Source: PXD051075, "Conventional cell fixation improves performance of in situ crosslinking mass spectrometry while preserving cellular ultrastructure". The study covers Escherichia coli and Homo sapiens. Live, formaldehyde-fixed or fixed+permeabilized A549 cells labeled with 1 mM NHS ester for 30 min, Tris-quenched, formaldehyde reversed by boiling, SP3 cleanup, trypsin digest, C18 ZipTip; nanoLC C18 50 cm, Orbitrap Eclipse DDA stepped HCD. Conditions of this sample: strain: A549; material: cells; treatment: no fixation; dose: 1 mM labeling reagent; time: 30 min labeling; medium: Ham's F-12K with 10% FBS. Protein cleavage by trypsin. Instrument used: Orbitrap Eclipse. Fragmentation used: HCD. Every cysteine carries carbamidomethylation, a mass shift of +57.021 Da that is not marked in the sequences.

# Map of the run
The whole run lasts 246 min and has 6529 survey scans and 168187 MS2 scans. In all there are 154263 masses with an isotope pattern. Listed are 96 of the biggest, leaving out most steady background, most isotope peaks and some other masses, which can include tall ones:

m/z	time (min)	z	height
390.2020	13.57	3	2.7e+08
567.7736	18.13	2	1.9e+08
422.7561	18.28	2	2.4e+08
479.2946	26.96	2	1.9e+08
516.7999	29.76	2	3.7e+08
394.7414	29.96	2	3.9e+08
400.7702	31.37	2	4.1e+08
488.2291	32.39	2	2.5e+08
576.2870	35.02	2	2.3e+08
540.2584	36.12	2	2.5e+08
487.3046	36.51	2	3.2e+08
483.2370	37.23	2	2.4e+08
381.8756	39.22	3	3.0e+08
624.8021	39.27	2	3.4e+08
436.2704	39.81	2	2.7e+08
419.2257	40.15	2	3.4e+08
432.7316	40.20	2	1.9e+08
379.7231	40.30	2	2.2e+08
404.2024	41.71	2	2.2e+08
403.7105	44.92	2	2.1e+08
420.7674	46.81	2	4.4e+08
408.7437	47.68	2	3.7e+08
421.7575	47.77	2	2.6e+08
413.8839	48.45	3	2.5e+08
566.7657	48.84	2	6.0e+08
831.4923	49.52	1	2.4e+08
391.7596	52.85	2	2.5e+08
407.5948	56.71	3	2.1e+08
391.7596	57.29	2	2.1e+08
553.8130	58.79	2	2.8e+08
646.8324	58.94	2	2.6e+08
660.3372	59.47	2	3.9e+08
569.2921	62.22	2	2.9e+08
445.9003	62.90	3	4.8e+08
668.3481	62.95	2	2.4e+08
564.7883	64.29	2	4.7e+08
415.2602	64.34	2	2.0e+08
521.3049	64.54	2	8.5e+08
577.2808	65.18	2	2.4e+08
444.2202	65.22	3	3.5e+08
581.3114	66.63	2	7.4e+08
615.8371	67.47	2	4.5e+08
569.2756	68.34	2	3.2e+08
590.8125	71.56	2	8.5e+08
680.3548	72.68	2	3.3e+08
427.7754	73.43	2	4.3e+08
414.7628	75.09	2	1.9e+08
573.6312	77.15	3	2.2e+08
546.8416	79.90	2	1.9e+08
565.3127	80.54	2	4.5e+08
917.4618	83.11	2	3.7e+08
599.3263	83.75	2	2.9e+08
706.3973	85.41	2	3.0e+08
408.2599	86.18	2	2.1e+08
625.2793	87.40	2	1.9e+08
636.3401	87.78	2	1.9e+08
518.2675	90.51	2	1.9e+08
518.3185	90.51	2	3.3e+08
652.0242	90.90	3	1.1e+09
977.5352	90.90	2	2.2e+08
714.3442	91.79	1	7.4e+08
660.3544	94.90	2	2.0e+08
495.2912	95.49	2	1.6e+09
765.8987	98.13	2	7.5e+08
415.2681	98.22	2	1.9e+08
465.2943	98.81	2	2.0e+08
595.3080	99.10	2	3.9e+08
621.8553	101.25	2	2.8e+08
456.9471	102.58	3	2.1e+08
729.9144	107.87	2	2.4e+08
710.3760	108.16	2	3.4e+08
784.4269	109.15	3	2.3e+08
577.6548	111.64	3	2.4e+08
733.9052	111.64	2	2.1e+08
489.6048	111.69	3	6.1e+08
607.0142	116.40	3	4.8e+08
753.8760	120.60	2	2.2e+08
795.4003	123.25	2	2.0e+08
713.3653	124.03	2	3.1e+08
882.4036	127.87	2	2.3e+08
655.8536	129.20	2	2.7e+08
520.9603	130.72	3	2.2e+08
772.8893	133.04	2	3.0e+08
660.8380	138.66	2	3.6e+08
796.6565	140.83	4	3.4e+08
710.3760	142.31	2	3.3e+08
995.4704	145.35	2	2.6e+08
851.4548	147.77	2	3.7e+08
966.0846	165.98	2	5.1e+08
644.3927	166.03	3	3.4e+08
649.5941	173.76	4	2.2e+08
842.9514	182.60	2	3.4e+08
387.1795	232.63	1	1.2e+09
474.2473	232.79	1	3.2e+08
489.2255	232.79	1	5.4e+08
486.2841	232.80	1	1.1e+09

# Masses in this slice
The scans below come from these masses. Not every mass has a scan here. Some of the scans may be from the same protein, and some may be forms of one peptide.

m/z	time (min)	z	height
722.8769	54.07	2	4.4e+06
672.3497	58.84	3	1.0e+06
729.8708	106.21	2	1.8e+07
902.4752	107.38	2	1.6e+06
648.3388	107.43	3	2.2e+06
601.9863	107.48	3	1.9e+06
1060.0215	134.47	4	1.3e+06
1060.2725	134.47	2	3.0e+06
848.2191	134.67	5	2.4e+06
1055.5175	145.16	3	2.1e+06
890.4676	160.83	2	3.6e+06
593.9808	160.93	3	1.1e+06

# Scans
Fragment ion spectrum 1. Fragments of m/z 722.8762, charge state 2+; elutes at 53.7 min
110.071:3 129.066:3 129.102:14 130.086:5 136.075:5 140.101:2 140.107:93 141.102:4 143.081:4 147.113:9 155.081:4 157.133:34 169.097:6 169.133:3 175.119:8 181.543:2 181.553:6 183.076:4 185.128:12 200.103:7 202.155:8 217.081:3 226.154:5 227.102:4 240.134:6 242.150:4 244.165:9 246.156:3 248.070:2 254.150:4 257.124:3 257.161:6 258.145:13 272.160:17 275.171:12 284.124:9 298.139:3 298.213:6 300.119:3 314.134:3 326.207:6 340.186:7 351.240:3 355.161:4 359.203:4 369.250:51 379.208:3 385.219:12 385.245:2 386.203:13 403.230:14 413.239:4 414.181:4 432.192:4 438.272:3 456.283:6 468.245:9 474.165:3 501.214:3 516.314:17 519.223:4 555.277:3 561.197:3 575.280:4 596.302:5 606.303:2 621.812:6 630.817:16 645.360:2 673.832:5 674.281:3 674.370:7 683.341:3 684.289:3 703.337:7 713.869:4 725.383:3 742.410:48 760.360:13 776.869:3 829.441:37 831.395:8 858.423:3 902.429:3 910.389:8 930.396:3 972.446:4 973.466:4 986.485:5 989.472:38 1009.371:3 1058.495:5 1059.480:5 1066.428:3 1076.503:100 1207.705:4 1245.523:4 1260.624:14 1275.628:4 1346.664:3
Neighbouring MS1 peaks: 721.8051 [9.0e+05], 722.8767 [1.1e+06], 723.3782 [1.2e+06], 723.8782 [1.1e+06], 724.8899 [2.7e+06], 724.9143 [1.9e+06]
Proposed peptides: {"ALK[Propionyl]SCSPELQQK": 0.90}
From: Carbonyl reductase [NADPH] 1 (CBR1, P16152)
Annotated peaks: 129.102 y1-H2O | 130.086 y1-NH3 | 147.113 y1 | 157.133 a2 | 185.128 b2 | 227.102 internal-PE | 242.150 internal-LQ | 244.165 internal-K[Propionyl]S-CO | 248.070 internal-SC | 254.150 internal-K[Propionyl]S-H2O | 257.124 internal-QQ | 257.161 y2-H2O | 258.145 y2-NH3 | 272.160 internal-K[Propionyl]S | 275.171 y2 | 298.213 internal-LK[Propionyl] | 314.134 internal-SPE | 340.186 internal-PEL | 351.240 b3-H2O | 369.250 b3 | 385.219 y3-H2O | 385.245 internal-LK[Propionyl]S | 386.203 y3-NH3 | 403.230 y3 | 414.181 internal-K[Propionyl]SC-H2O | 432.192 internal-K[Propionyl]SC | 438.272 b4-H2O | 456.283 b4 | 468.245 internal-PELQ | 474.165 internal-CSPE | 516.314 y4 | 519.223 internal-K[Propionyl]SCS | 596.302 internal-PELQQ | 621.812 y10-H2O++ | 630.817 y10++ | 645.360 y5 | 703.337 b6 | 713.869 parent-H2O++ | 725.383 y6-NH3 | 742.410 y6 | 829.441 y7 | 972.446 y8-NH3 | 989.472 y8 | 1058.495 y9-H2O | 1059.480 y9-NH3 | 1076.503 y9 | 1260.624 y10

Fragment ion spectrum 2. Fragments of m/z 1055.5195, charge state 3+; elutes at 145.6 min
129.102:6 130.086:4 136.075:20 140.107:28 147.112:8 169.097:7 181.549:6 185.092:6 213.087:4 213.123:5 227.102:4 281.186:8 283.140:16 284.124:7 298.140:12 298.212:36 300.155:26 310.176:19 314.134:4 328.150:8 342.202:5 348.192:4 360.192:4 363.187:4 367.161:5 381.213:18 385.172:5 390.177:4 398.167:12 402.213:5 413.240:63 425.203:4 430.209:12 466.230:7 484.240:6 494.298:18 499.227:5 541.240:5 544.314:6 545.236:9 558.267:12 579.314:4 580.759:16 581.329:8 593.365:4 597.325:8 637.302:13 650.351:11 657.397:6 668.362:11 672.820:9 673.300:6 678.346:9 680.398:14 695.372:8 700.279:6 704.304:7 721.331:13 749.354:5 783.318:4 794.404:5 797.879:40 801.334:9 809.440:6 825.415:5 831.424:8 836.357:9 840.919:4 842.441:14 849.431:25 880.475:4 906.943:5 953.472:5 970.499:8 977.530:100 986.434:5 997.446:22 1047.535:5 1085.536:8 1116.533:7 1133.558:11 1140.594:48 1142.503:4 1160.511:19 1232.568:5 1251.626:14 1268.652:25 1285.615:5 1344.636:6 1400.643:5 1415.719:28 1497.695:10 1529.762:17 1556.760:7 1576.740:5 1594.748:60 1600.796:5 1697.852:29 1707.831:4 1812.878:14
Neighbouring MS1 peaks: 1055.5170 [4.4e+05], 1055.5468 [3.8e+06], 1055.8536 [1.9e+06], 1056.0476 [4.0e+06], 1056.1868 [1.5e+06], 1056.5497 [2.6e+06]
Proposed peptides: {"SPEEGAETPVYLALLPPDAEGPHGQFVSEK": 0.98}
From: Carbonyl reductase [NADPH] 1 (CBR1, P16152)
Annotated peaks: 129.102 y1-H2O | 130.086 y1-NH3 | 136.075 immonium Y | 147.112 y1 | 185.092 b2 | 284.124 internal-PDA | 298.212 internal-LAL | 314.134 b3 | 328.150 internal-ETP | 348.192 internal-YLA | 360.192 y6-H2O++ | 363.187 y3 | 466.230 y8++ | 544.314 internal-PVYLA | 657.397 internal-PVYLAL | 700.279 b7 | 749.354 y14++ | 783.318 b8-H2O | 794.404 y7 | 797.879 y15++ | 997.446 b10 | 1085.536 y10 | 1142.503 b11-H2O | 1160.511 b11 | 1285.615 y12 | 1344.636 b13 | 1400.643 y13 | 1497.695 y14 | 1576.740 y15-H2O | 1594.748 y15 | 1707.831 y16

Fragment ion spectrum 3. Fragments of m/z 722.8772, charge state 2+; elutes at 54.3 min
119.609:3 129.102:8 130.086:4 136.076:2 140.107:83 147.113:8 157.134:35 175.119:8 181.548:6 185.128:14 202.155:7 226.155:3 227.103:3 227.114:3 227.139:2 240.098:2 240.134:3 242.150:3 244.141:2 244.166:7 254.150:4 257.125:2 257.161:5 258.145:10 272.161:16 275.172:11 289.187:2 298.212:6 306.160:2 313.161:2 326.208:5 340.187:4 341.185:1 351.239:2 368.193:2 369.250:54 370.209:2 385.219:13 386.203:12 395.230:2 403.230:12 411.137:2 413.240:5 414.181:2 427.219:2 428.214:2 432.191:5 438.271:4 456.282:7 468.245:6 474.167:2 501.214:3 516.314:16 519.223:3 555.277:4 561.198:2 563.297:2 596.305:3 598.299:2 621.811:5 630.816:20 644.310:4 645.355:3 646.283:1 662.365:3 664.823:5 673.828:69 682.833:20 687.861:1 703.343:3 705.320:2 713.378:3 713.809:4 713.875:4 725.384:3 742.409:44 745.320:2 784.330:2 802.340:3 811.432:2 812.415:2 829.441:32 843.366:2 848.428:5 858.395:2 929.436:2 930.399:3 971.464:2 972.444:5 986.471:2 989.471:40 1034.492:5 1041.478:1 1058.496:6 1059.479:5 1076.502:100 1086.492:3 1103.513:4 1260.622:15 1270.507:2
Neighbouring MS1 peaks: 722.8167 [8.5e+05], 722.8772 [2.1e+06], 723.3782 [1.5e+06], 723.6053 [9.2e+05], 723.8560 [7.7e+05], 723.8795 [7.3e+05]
The same precursor as scan 1. Recurring here: that scan's y4, y5, y6, y7, y8, y9, y10 and y10++.
Proposed peptides: {"ALK[Propionyl]SCSPELQQK": 0.90}
From: Carbonyl reductase [NADPH] 1 (CBR1, P16152)
Annotated peaks: 129.102 y1-H2O | 130.086 y1-NH3 | 147.113 y1 | 157.134 a2 | 185.128 b2 | 227.103 internal-PE | 242.150 internal-LQ | 244.166 internal-K[Propionyl]S-CO | 254.150 internal-K[Propionyl]S-H2O | 257.125 internal-QQ | 257.161 y2-H2O | 258.145 y2-NH3 | 272.161 internal-K[Propionyl]S | 275.172 y2 | 298.212 internal-LK[Propionyl] | 340.187 internal-PEL | 351.239 b3-H2O | 369.250 b3 | 370.209 internal-LQQ | 385.219 y3-H2O | 386.203 y3-NH3 | 403.230 y3 | 414.181 internal-K[Propionyl]SC-H2O | 427.219 internal-SPEL | 432.191 internal-K[Propionyl]SC | 438.271 b4-H2O | 456.282 b4 | 468.245 internal-PELQ | 474.167 internal-CSPE | 516.314 y4 | 519.223 internal-K[Propionyl]SCS | 596.305 internal-PELQQ | 598.299 b5-H2O | 621.811 y10-H2O++ | 630.816 y10++ | 645.355 y5 | 703.343 b6 | 713.875 parent-H2O++ | 725.384 y6-NH3 | 742.409 y6 | 811.432 y7-H2O | 812.415 y7-NH3 | 829.441 y7 | 929.436 b8 | 971.464 y8-H2O | 972.444 y8-NH3 | 989.471 y8 | 1058.496 y9-H2O | 1059.479 y9-NH3 | 1076.502 y9 | 1260.622 y10

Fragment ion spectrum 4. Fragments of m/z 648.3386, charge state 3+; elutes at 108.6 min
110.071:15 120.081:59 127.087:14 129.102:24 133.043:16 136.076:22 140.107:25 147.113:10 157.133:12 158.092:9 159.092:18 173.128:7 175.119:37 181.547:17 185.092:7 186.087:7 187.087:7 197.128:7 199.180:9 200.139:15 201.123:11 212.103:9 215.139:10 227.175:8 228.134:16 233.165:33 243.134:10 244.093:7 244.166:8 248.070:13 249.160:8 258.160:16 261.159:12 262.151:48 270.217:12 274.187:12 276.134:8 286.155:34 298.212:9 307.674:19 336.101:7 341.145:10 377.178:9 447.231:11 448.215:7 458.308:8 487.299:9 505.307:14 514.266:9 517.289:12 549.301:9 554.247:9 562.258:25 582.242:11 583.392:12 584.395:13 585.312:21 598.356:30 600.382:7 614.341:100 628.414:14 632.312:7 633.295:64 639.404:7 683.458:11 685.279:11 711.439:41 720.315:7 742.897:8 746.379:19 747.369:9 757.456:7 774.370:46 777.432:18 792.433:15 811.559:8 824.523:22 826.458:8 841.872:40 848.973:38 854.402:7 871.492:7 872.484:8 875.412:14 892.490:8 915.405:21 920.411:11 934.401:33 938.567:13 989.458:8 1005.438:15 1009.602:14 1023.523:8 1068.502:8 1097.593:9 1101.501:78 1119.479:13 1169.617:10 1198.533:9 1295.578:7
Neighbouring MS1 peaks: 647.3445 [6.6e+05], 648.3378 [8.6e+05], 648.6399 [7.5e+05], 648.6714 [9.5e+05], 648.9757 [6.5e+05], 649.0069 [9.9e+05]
Proposed peptides: {"KGDK[Propionyl]ILLNACCPGWVR": 0.80, "K[Propionyl]GDKILLNACCPGWVR": 0.05}
Positional isomers that this scan does not fully resolve.
From: Carbonyl reductase [NADPH] 1 (CBR1, P16152)
Annotated peaks (first sequence): 133.043 immonium C(cam) | 158.092 y1-NH3 | 159.092 immonium W | 175.119 y1 | 274.187 y2 | 307.674 y5++ | 505.307 b9++ | 517.289 y4 | 598.356 b5 | 614.341 y5 | 711.439 b6 | 774.370 y6 | 824.523 b7 | 934.401 y7 | 938.567 b8 | 1005.438 y8 | 1009.602 b9 | 1119.479 y9

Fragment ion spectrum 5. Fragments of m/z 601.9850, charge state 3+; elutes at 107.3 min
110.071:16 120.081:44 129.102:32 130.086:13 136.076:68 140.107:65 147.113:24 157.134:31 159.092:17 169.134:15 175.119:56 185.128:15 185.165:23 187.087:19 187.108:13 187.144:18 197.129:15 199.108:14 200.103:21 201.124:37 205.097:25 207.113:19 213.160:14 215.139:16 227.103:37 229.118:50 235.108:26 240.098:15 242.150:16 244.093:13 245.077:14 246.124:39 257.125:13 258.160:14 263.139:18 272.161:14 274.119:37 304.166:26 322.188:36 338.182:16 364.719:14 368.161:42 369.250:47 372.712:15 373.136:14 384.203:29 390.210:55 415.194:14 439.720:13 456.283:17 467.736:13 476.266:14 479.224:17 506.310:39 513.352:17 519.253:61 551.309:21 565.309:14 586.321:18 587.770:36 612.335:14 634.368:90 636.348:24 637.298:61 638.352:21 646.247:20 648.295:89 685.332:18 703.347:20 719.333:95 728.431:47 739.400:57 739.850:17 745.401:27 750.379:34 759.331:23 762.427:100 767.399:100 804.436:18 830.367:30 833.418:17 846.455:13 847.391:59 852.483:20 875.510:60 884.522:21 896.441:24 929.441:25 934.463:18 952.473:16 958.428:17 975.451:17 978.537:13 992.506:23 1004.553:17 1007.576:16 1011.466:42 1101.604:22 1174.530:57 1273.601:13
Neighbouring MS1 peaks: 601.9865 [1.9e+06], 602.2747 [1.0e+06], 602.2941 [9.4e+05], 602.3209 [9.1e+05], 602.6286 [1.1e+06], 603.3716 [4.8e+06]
Against scan 3, the neutral mass is about 359.19 Da heavier. The peaks in common include scan 3's b2, b3, b4, b6 and b8. Shifted by that mass: scan 3's y1 to 506.310 (y3 here), y2 to 634.368 (y4 here), y3 to 762.427 (y5 here), y4 to 875.510 (y6 here), y5 to 1004.553 (y7 here).
Proposed peptides: {"ALK[Propionyl]SCSPELQQK[Propionyl]FR": 0.90}
From: Carbonyl reductase [NADPH] 1 (CBR1, P16152)
Annotated peaks: 120.081 immonium F | 157.134 a2 | 175.119 y1 | 185.128 b2 | 322.188 y2 | 369.250 b3 | 456.283 b4 | 506.310 y3 | 551.309 y8++ | 634.368 y4 | 685.332 b6-H2O | 703.347 b6 | 745.401 y5-NH3 | 762.427 y5 | 875.510 y6 | 929.441 b8 | 1004.553 y7 | 1101.604 y8

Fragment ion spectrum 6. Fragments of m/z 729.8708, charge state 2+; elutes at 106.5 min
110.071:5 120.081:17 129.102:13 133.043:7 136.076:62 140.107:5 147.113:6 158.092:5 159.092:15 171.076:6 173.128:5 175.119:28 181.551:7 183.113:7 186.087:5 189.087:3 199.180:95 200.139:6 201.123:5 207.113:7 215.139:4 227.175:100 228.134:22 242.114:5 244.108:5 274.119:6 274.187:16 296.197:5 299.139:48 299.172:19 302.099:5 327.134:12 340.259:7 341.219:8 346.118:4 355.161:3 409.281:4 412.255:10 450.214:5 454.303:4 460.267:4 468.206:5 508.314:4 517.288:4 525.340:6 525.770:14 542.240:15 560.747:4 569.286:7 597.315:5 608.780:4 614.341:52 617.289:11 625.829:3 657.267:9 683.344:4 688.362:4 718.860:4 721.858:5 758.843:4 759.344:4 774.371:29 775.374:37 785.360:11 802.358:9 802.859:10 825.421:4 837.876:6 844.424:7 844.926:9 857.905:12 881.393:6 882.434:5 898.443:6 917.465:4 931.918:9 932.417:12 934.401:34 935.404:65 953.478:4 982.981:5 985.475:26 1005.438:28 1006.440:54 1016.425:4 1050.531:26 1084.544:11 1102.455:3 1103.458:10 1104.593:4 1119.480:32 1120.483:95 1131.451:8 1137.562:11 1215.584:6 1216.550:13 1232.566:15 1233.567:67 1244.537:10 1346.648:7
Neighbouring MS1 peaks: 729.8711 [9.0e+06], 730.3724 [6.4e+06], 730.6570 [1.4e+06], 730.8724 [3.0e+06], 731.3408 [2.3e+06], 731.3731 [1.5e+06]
Proposed peptides: {"ILLNACCPGWVR": 0.99}
From: Carbonyl reductase [NADPH] 1 (CBR1, P16152)
Annotated peaks: 133.043 immonium C(cam) | 158.092 y1-NH3 | 159.092 immonium W | 175.119 y1 | 199.180 a2 | 227.175 b2 | 274.187 y2 | 299.172 internal-LNA | 340.259 b3 | 341.219 internal-LLN | 346.118 internal-NAC | 412.255 internal-LLNA | 454.303 b4 | 460.267 y3 | 508.314 b5-NH3 | 517.288 y4 | 525.340 b5 | 597.315 y5-NH3 | 614.341 y5 | 774.371 y6 | 934.401 y7 | 1005.438 y8 | 1102.455 y9-NH3 | 1119.480 y9 | 1232.566 y10

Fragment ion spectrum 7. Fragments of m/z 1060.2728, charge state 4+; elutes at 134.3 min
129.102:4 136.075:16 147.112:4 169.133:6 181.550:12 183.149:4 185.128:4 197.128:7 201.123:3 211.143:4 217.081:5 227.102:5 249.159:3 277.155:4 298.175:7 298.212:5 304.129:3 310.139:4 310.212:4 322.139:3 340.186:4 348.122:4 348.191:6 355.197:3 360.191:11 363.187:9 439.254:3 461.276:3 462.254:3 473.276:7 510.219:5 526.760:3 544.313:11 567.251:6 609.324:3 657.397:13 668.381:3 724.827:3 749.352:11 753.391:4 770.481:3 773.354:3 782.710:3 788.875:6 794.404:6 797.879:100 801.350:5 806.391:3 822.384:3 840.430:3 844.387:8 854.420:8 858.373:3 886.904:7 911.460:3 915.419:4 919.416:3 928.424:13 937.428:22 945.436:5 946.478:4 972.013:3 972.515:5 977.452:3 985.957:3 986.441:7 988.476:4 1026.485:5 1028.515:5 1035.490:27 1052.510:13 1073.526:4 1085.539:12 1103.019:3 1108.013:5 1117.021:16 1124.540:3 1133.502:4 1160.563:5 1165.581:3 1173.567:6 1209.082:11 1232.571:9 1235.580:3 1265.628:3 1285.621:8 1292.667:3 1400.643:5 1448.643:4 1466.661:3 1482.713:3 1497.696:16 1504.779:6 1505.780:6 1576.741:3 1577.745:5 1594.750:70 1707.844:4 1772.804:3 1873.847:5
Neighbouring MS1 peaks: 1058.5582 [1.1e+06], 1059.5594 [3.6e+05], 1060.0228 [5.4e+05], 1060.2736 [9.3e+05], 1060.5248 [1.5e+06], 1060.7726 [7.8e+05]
Proposed peptides: {"TDM[Oxidation]AGPK[Propionyl]ATKSPEEGAETPVYLALLPPDAEGPHGQFVSEK via the M+1 peak": 0.85, "something unlisted": 0.15}
From: Carbonyl reductase [NADPH] 1 (CBR1, P16152)
Annotated peaks: 129.102 y1-H2O | 136.075 immonium Y | 147.112 y1 | 169.133 internal-PV-CO | 183.149 internal-LP-CO | 185.128 internal-LA | 197.128 internal-PV | 211.143 internal-LP | 217.081 b2 | 227.102 internal-PE | 249.159 internal-YL-CO | 277.155 internal-YL | 298.175 internal-TPV | 298.212 internal-LAL | 310.139 internal-PPD | 348.191 internal-YLA | 360.191 y6-H2O++ | 363.187 y3 | 461.276 internal-YLAL | 462.254 y4 | 473.276 internal-PVYL | 510.219 internal-PPDAE | 544.313 internal-PVYLA | 609.324 y5 | 657.397 internal-PVYLAL | 749.352 y14++ | 773.354 b7 | 782.710 b22+++ | 788.875 y15-H2O++ | 794.404 y7 | 797.879 y15++ | 806.391 b23+++ | 822.384 b16++ | 844.387 b8 | 854.420 y16++ | 886.904 b17++ | 937.428 b18++ | 945.436 b9 | 946.478 y18++ | 985.957 b19++ | 1026.485 b20-H2O++ | 1028.515 y9 | 1035.490 b20++ | 1073.526 b10 | 1085.539 y10 | 1108.013 b21-H2O++ | 1117.021 b21++ | 1160.563 b11 | 1173.567 b22++ | 1209.082 b23++ | 1265.628 b24++ | 1285.621 y12 | 1400.643 y13 | 1497.696 y14 | 1594.750 y15 | 1707.844 y16 | 1772.804 b17 | 1873.847 b18

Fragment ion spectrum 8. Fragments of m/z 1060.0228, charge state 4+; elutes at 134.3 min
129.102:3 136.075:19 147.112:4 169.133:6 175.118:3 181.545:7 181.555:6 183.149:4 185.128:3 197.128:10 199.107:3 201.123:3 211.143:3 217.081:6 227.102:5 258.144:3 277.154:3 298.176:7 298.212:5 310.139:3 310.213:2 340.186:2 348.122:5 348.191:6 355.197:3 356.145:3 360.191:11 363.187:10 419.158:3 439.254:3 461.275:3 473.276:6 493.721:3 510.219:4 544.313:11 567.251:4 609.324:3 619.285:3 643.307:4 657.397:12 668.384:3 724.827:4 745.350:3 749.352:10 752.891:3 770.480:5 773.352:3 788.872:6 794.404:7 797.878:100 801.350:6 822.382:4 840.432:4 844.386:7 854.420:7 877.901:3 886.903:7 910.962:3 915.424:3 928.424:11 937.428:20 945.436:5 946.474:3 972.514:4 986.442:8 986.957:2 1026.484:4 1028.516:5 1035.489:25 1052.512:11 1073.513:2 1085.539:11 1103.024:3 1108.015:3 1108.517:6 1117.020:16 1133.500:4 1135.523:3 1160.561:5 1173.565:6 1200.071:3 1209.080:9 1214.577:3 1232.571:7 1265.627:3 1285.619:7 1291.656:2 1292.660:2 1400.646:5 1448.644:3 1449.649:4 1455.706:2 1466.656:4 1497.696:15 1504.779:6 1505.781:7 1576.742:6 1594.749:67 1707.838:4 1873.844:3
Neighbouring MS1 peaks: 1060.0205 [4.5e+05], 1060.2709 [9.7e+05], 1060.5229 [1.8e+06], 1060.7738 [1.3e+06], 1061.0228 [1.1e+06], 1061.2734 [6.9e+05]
Proposed peptides: {"TDMAGPK[Lactyl]ATKSPEEGAETPVYLALLPPDAEGPHGQFVSEK": 0.25, "something unlisted": 0.75}
From: Carbonyl reductase [NADPH] 1 (CBR1, P16152), if the peptide is right
Annotated peaks: 129.102 y1-H2O | 136.075 immonium Y | 147.112 y1 | 169.133 internal-PV-CO | 183.149 internal-LP-CO | 185.128 internal-LA | 197.128 internal-PV | 199.107 internal-TP | 211.143 internal-LP | 217.081 b2 | 227.102 internal-PE | 258.144 y2-H2O | 277.154 internal-YL | 298.176 internal-PK[Lactyl] | 298.212 internal-LAL | 310.139 internal-PPD | 348.122 b3 | 348.191 internal-YLA | 355.197 internal-GPK[Lactyl] | 356.145 internal-PEE | 360.191 y6-H2O++ | 363.187 y3 | 419.158 b4 | 461.275 internal-YLAL | 473.276 internal-PVYL | 510.219 internal-PPDAE | 544.313 internal-PVYLA | 609.324 y5 | 643.307 y12++ | 657.397 internal-PVYLAL | 745.350 a7 | 749.352 y14++ | 773.352 b7 | 788.872 y15-H2O++ | 794.404 y7 | 797.878 y15++ | 822.382 b16++ | 844.386 b8 | 854.420 y16++ | 877.901 b17-H2O++ | 886.903 b17++ | 910.962 y17++ | 937.428 b18++ | 945.436 b9 | 946.474 y18++ | 1026.484 b20-H2O++ | 1028.516 y9 | 1035.489 b20++ | 1085.539 y10 | 1108.015 b21-H2O++ | 1108.517 b21-NH3++ | 1117.020 b21++ | 1160.561 b11 | 1173.565 b22++ | 1200.071 b23-H2O++ | 1209.080 b23++ | 1214.577 y11 | 1265.627 b24++ | 1285.619 y12 | 1400.646 y13 | 1497.696 y14 | 1594.749 y15 | 1707.838 y16 | 1873.844 b18

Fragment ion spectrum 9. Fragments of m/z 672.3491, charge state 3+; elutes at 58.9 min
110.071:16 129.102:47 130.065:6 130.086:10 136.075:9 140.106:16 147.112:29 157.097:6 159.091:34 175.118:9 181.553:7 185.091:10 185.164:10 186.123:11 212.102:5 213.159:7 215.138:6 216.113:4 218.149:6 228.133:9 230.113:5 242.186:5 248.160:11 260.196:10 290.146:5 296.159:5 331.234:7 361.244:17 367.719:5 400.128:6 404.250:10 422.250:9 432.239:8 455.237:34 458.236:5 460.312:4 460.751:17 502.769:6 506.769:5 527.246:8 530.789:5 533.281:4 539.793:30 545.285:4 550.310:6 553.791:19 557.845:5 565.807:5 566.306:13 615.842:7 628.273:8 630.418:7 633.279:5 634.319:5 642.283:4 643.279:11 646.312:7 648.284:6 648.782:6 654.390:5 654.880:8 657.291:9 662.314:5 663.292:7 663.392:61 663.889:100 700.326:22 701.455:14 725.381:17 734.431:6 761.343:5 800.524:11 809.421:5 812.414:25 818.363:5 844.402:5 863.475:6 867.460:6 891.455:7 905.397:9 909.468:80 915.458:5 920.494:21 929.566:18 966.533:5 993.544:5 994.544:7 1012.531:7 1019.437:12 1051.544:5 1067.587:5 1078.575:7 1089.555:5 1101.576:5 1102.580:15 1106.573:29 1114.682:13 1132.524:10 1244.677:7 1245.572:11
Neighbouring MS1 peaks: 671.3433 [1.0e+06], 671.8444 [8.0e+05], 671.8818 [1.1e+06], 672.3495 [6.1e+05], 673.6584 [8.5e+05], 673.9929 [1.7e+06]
Proposed peptides: {"KGVHQK[Propionyl]EGWPSSAYGVTK": 0.90}
From: Carbonyl reductase [NADPH] 1 (CBR1, P16152)
Annotated peaks: 110.071 immonium H | 129.102 y1-H2O | 130.086 y1-NH3 | 136.075 immonium Y | 147.112 y1 | 159.091 immonium W | 186.123 b2 | 248.160 y2 | 367.719 b6++ | 404.250 y4 | 422.250 b4 | 432.239 b7++ | 455.237 y9++ | 460.751 b8++ | 533.281 b5-NH3 | 550.310 b5 | 553.791 b9++ | 725.381 y7 | 734.431 b6 | 812.414 y8 | 863.475 b7 | 891.455 y9-H2O | 909.468 y9 | 915.458 y16++ | 920.494 b8 | 1078.575 a9 | 1089.555 b9-NH3 | 1106.573 b9

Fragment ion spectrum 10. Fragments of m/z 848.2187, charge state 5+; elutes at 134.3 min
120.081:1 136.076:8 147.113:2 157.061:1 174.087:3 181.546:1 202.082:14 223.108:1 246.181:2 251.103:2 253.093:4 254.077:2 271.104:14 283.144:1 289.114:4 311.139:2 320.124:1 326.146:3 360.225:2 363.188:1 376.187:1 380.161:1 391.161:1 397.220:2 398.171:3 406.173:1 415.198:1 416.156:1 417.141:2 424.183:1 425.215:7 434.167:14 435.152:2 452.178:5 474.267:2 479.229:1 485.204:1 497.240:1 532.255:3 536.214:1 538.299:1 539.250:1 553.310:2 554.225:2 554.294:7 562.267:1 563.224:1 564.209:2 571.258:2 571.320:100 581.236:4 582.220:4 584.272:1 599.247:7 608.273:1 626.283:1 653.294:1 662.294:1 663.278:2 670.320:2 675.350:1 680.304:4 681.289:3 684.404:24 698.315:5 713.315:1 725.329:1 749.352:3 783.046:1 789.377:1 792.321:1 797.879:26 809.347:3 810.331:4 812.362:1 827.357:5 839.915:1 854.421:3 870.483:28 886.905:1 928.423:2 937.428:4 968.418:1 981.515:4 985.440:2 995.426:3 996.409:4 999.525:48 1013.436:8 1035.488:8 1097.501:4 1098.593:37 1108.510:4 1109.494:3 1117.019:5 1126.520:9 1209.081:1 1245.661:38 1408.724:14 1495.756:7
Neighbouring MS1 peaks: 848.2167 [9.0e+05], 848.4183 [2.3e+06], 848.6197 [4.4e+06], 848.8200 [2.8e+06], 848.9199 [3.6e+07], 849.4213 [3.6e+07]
Proposed peptides: unassigned

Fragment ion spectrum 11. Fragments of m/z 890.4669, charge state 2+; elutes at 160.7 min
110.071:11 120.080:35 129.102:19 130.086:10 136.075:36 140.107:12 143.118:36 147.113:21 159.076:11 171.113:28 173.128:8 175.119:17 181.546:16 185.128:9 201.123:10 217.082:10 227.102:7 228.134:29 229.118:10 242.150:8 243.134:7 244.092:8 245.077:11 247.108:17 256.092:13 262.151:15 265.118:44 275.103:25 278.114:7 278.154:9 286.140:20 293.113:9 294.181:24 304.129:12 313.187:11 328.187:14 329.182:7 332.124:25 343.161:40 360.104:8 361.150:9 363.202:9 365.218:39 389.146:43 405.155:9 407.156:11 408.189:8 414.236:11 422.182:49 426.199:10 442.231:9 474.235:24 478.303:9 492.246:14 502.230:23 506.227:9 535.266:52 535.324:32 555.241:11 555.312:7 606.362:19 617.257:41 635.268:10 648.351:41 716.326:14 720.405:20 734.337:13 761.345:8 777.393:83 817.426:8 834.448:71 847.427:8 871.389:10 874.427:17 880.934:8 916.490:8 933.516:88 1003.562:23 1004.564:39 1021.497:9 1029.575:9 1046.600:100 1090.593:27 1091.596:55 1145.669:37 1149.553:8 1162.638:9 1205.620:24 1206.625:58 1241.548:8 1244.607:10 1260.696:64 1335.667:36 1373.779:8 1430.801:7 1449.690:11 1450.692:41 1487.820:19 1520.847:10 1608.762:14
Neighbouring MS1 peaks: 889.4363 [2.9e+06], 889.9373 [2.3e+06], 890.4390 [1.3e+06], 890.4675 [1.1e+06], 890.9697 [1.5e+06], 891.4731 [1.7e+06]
Proposed peptides: {"EYGGLDVLVNNAGIAFK": 0.99}
From: Carbonyl reductase [NADPH] 1 (CBR1, P16152)
Annotated peaks: 120.080 immonium F | 129.102 y1-H2O | 130.086 y1-NH3 | 136.075 immonium Y | 147.113 y1 | 185.128 internal-IA | 201.123 internal-LD-CO | 229.118 internal-LD | 242.150 internal-AGI | 265.118 a2 | 275.103 b2-H2O | 278.114 internal-YGG | 286.140 internal-GLD | 293.113 b2 | 294.181 y2 | 313.187 internal-AGIA | 328.187 internal-LDV | 332.124 b3-H2O | 343.161 internal-GGLD | 365.218 y3 | 389.146 b4-H2O | 407.156 b4 | 478.303 y4 | 502.230 b5-H2O | 535.324 y5 | 606.362 y6 | 617.257 b6-H2O | 635.268 b6 | 716.326 b7-H2O | 720.405 y7 | 734.337 b7 | 817.426 y8-NH3 | 834.448 y8 | 847.427 b8 | 916.490 y9-NH3 | 933.516 y9 | 1029.575 y10-NH3 | 1046.600 y10 | 1145.669 y11 | 1260.696 y12 | 1373.779 y13 | 1430.801 y14 | 1487.820 y15
Probable co-eluting peptide: GLGTDEDSLIEIICSR (2+), giving 171.113 b2 | 175.119 y1 | 228.134 b3 | 262.151 y2 | 329.182 b4 | 422.182 y3 | 535.266 y4 | 648.351 y5 | 777.393 y6 | 1003.562 y8 | 1090.593 y9 | 1205.620 y10 | 1449.690 y12

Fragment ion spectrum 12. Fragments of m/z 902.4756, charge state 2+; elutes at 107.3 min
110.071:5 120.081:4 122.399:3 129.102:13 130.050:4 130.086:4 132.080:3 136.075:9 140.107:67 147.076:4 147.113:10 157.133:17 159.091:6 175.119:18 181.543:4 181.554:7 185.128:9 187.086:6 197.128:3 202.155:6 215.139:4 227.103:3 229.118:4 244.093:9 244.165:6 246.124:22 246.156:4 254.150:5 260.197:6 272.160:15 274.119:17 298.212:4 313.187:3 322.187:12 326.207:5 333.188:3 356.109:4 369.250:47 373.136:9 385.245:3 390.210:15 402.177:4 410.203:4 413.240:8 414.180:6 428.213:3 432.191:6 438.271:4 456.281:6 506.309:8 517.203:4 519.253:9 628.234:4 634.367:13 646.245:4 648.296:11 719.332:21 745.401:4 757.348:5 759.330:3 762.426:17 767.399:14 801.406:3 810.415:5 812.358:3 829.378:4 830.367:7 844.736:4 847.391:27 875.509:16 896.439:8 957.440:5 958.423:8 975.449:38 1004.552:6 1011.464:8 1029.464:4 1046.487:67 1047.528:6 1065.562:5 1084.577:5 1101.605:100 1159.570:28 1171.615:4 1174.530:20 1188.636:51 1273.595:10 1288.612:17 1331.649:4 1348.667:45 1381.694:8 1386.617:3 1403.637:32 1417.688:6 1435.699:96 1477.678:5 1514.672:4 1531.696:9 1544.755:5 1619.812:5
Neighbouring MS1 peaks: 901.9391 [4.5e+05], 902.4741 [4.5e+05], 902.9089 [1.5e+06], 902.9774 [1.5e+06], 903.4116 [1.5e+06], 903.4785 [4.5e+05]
Same neutral mass as scan 5, in a different charge state and at about the same time. Shared peaks include that scan's y1, y2, y3, y4, y5, y6, y7 and y8.
Proposed peptides: {"ALK[Propionyl]SCSPELQQK[Propionyl]FR": 0.90}
From: Carbonyl reductase [NADPH] 1 (CBR1, P16152)
Annotated peaks: 120.081 immonium F | 157.133 a2 | 175.119 y1 | 185.128 b2 | 227.103 internal-PE | 244.165 internal-K[Propionyl]S-CO | 254.150 internal-K[Propionyl]S-H2O | 272.160 internal-K[Propionyl]S | 298.212 internal-LK[Propionyl] | 313.187 internal-QK[Propionyl] | 322.187 y2 | 369.250 b3 | 385.245 internal-LK[Propionyl]S | 414.180 internal-K[Propionyl]SC-H2O | 432.191 internal-K[Propionyl]SC | 438.271 b4-H2O | 456.281 b4 | 506.309 y3 | 634.367 y4 | 745.401 y5-NH3 | 762.426 y5 | 801.406 y12-H2O++ | 810.415 y12++ | 875.509 y6 | 1004.552 y7 | 1084.577 y8-NH3 | 1101.605 y8 | 1171.615 y9-NH3 | 1188.636 y9 | 1331.649 y10-NH3 | 1348.667 y10 | 1417.688 y11-H2O | 1435.699 y11 | 1619.812 y12

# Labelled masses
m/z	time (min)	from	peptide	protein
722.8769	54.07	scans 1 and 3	ALK[Propionyl]SCSPELQQK	CBR1
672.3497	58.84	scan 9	KGVHQK[Propionyl]EGWPSSAYGVTK	CBR1
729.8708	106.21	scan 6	ILLNACCPGWVR	CBR1
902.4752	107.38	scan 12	ALK[Propionyl]SCSPELQQK[Propionyl]FR	CBR1
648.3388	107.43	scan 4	KGDK[Propionyl]ILLNACCPGWVR (site uncertain)	CBR1
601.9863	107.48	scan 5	ALK[Propionyl]SCSPELQQK[Propionyl]FR	CBR1
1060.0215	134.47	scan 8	TDMAGPK[Lactyl]ATKSPEEGAETPVYLALLPPDAEGPHGQFVSEK (only a guess)	CBR1, if the peptide is right
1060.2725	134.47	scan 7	TDM[Oxidation]AGPK[Propionyl]ATKSPEEGAETPVYLALLPPDAEGPHGQFVSEK via the M+1 peak	CBR1
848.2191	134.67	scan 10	unknown	-
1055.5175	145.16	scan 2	SPEEGAETPVYLALLPPDAEGPHGQFVSEK	CBR1
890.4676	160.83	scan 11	EYGGLDVLVNNAGIAFK	CBR1
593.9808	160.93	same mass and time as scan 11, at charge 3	EYGGLDVLVNNAGIAFK	CBR1

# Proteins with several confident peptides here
- Scans 1, 2, 3, 4, 5, 6, 7, 9, 11 and 12: 8 peptides of Carbonyl reductase [NADPH] 1 (CBR1, P16152). These scans cover residues 80-96, 146-159, 181-198 and 217-272 of its 277 residues. Scan 8 may belong here too.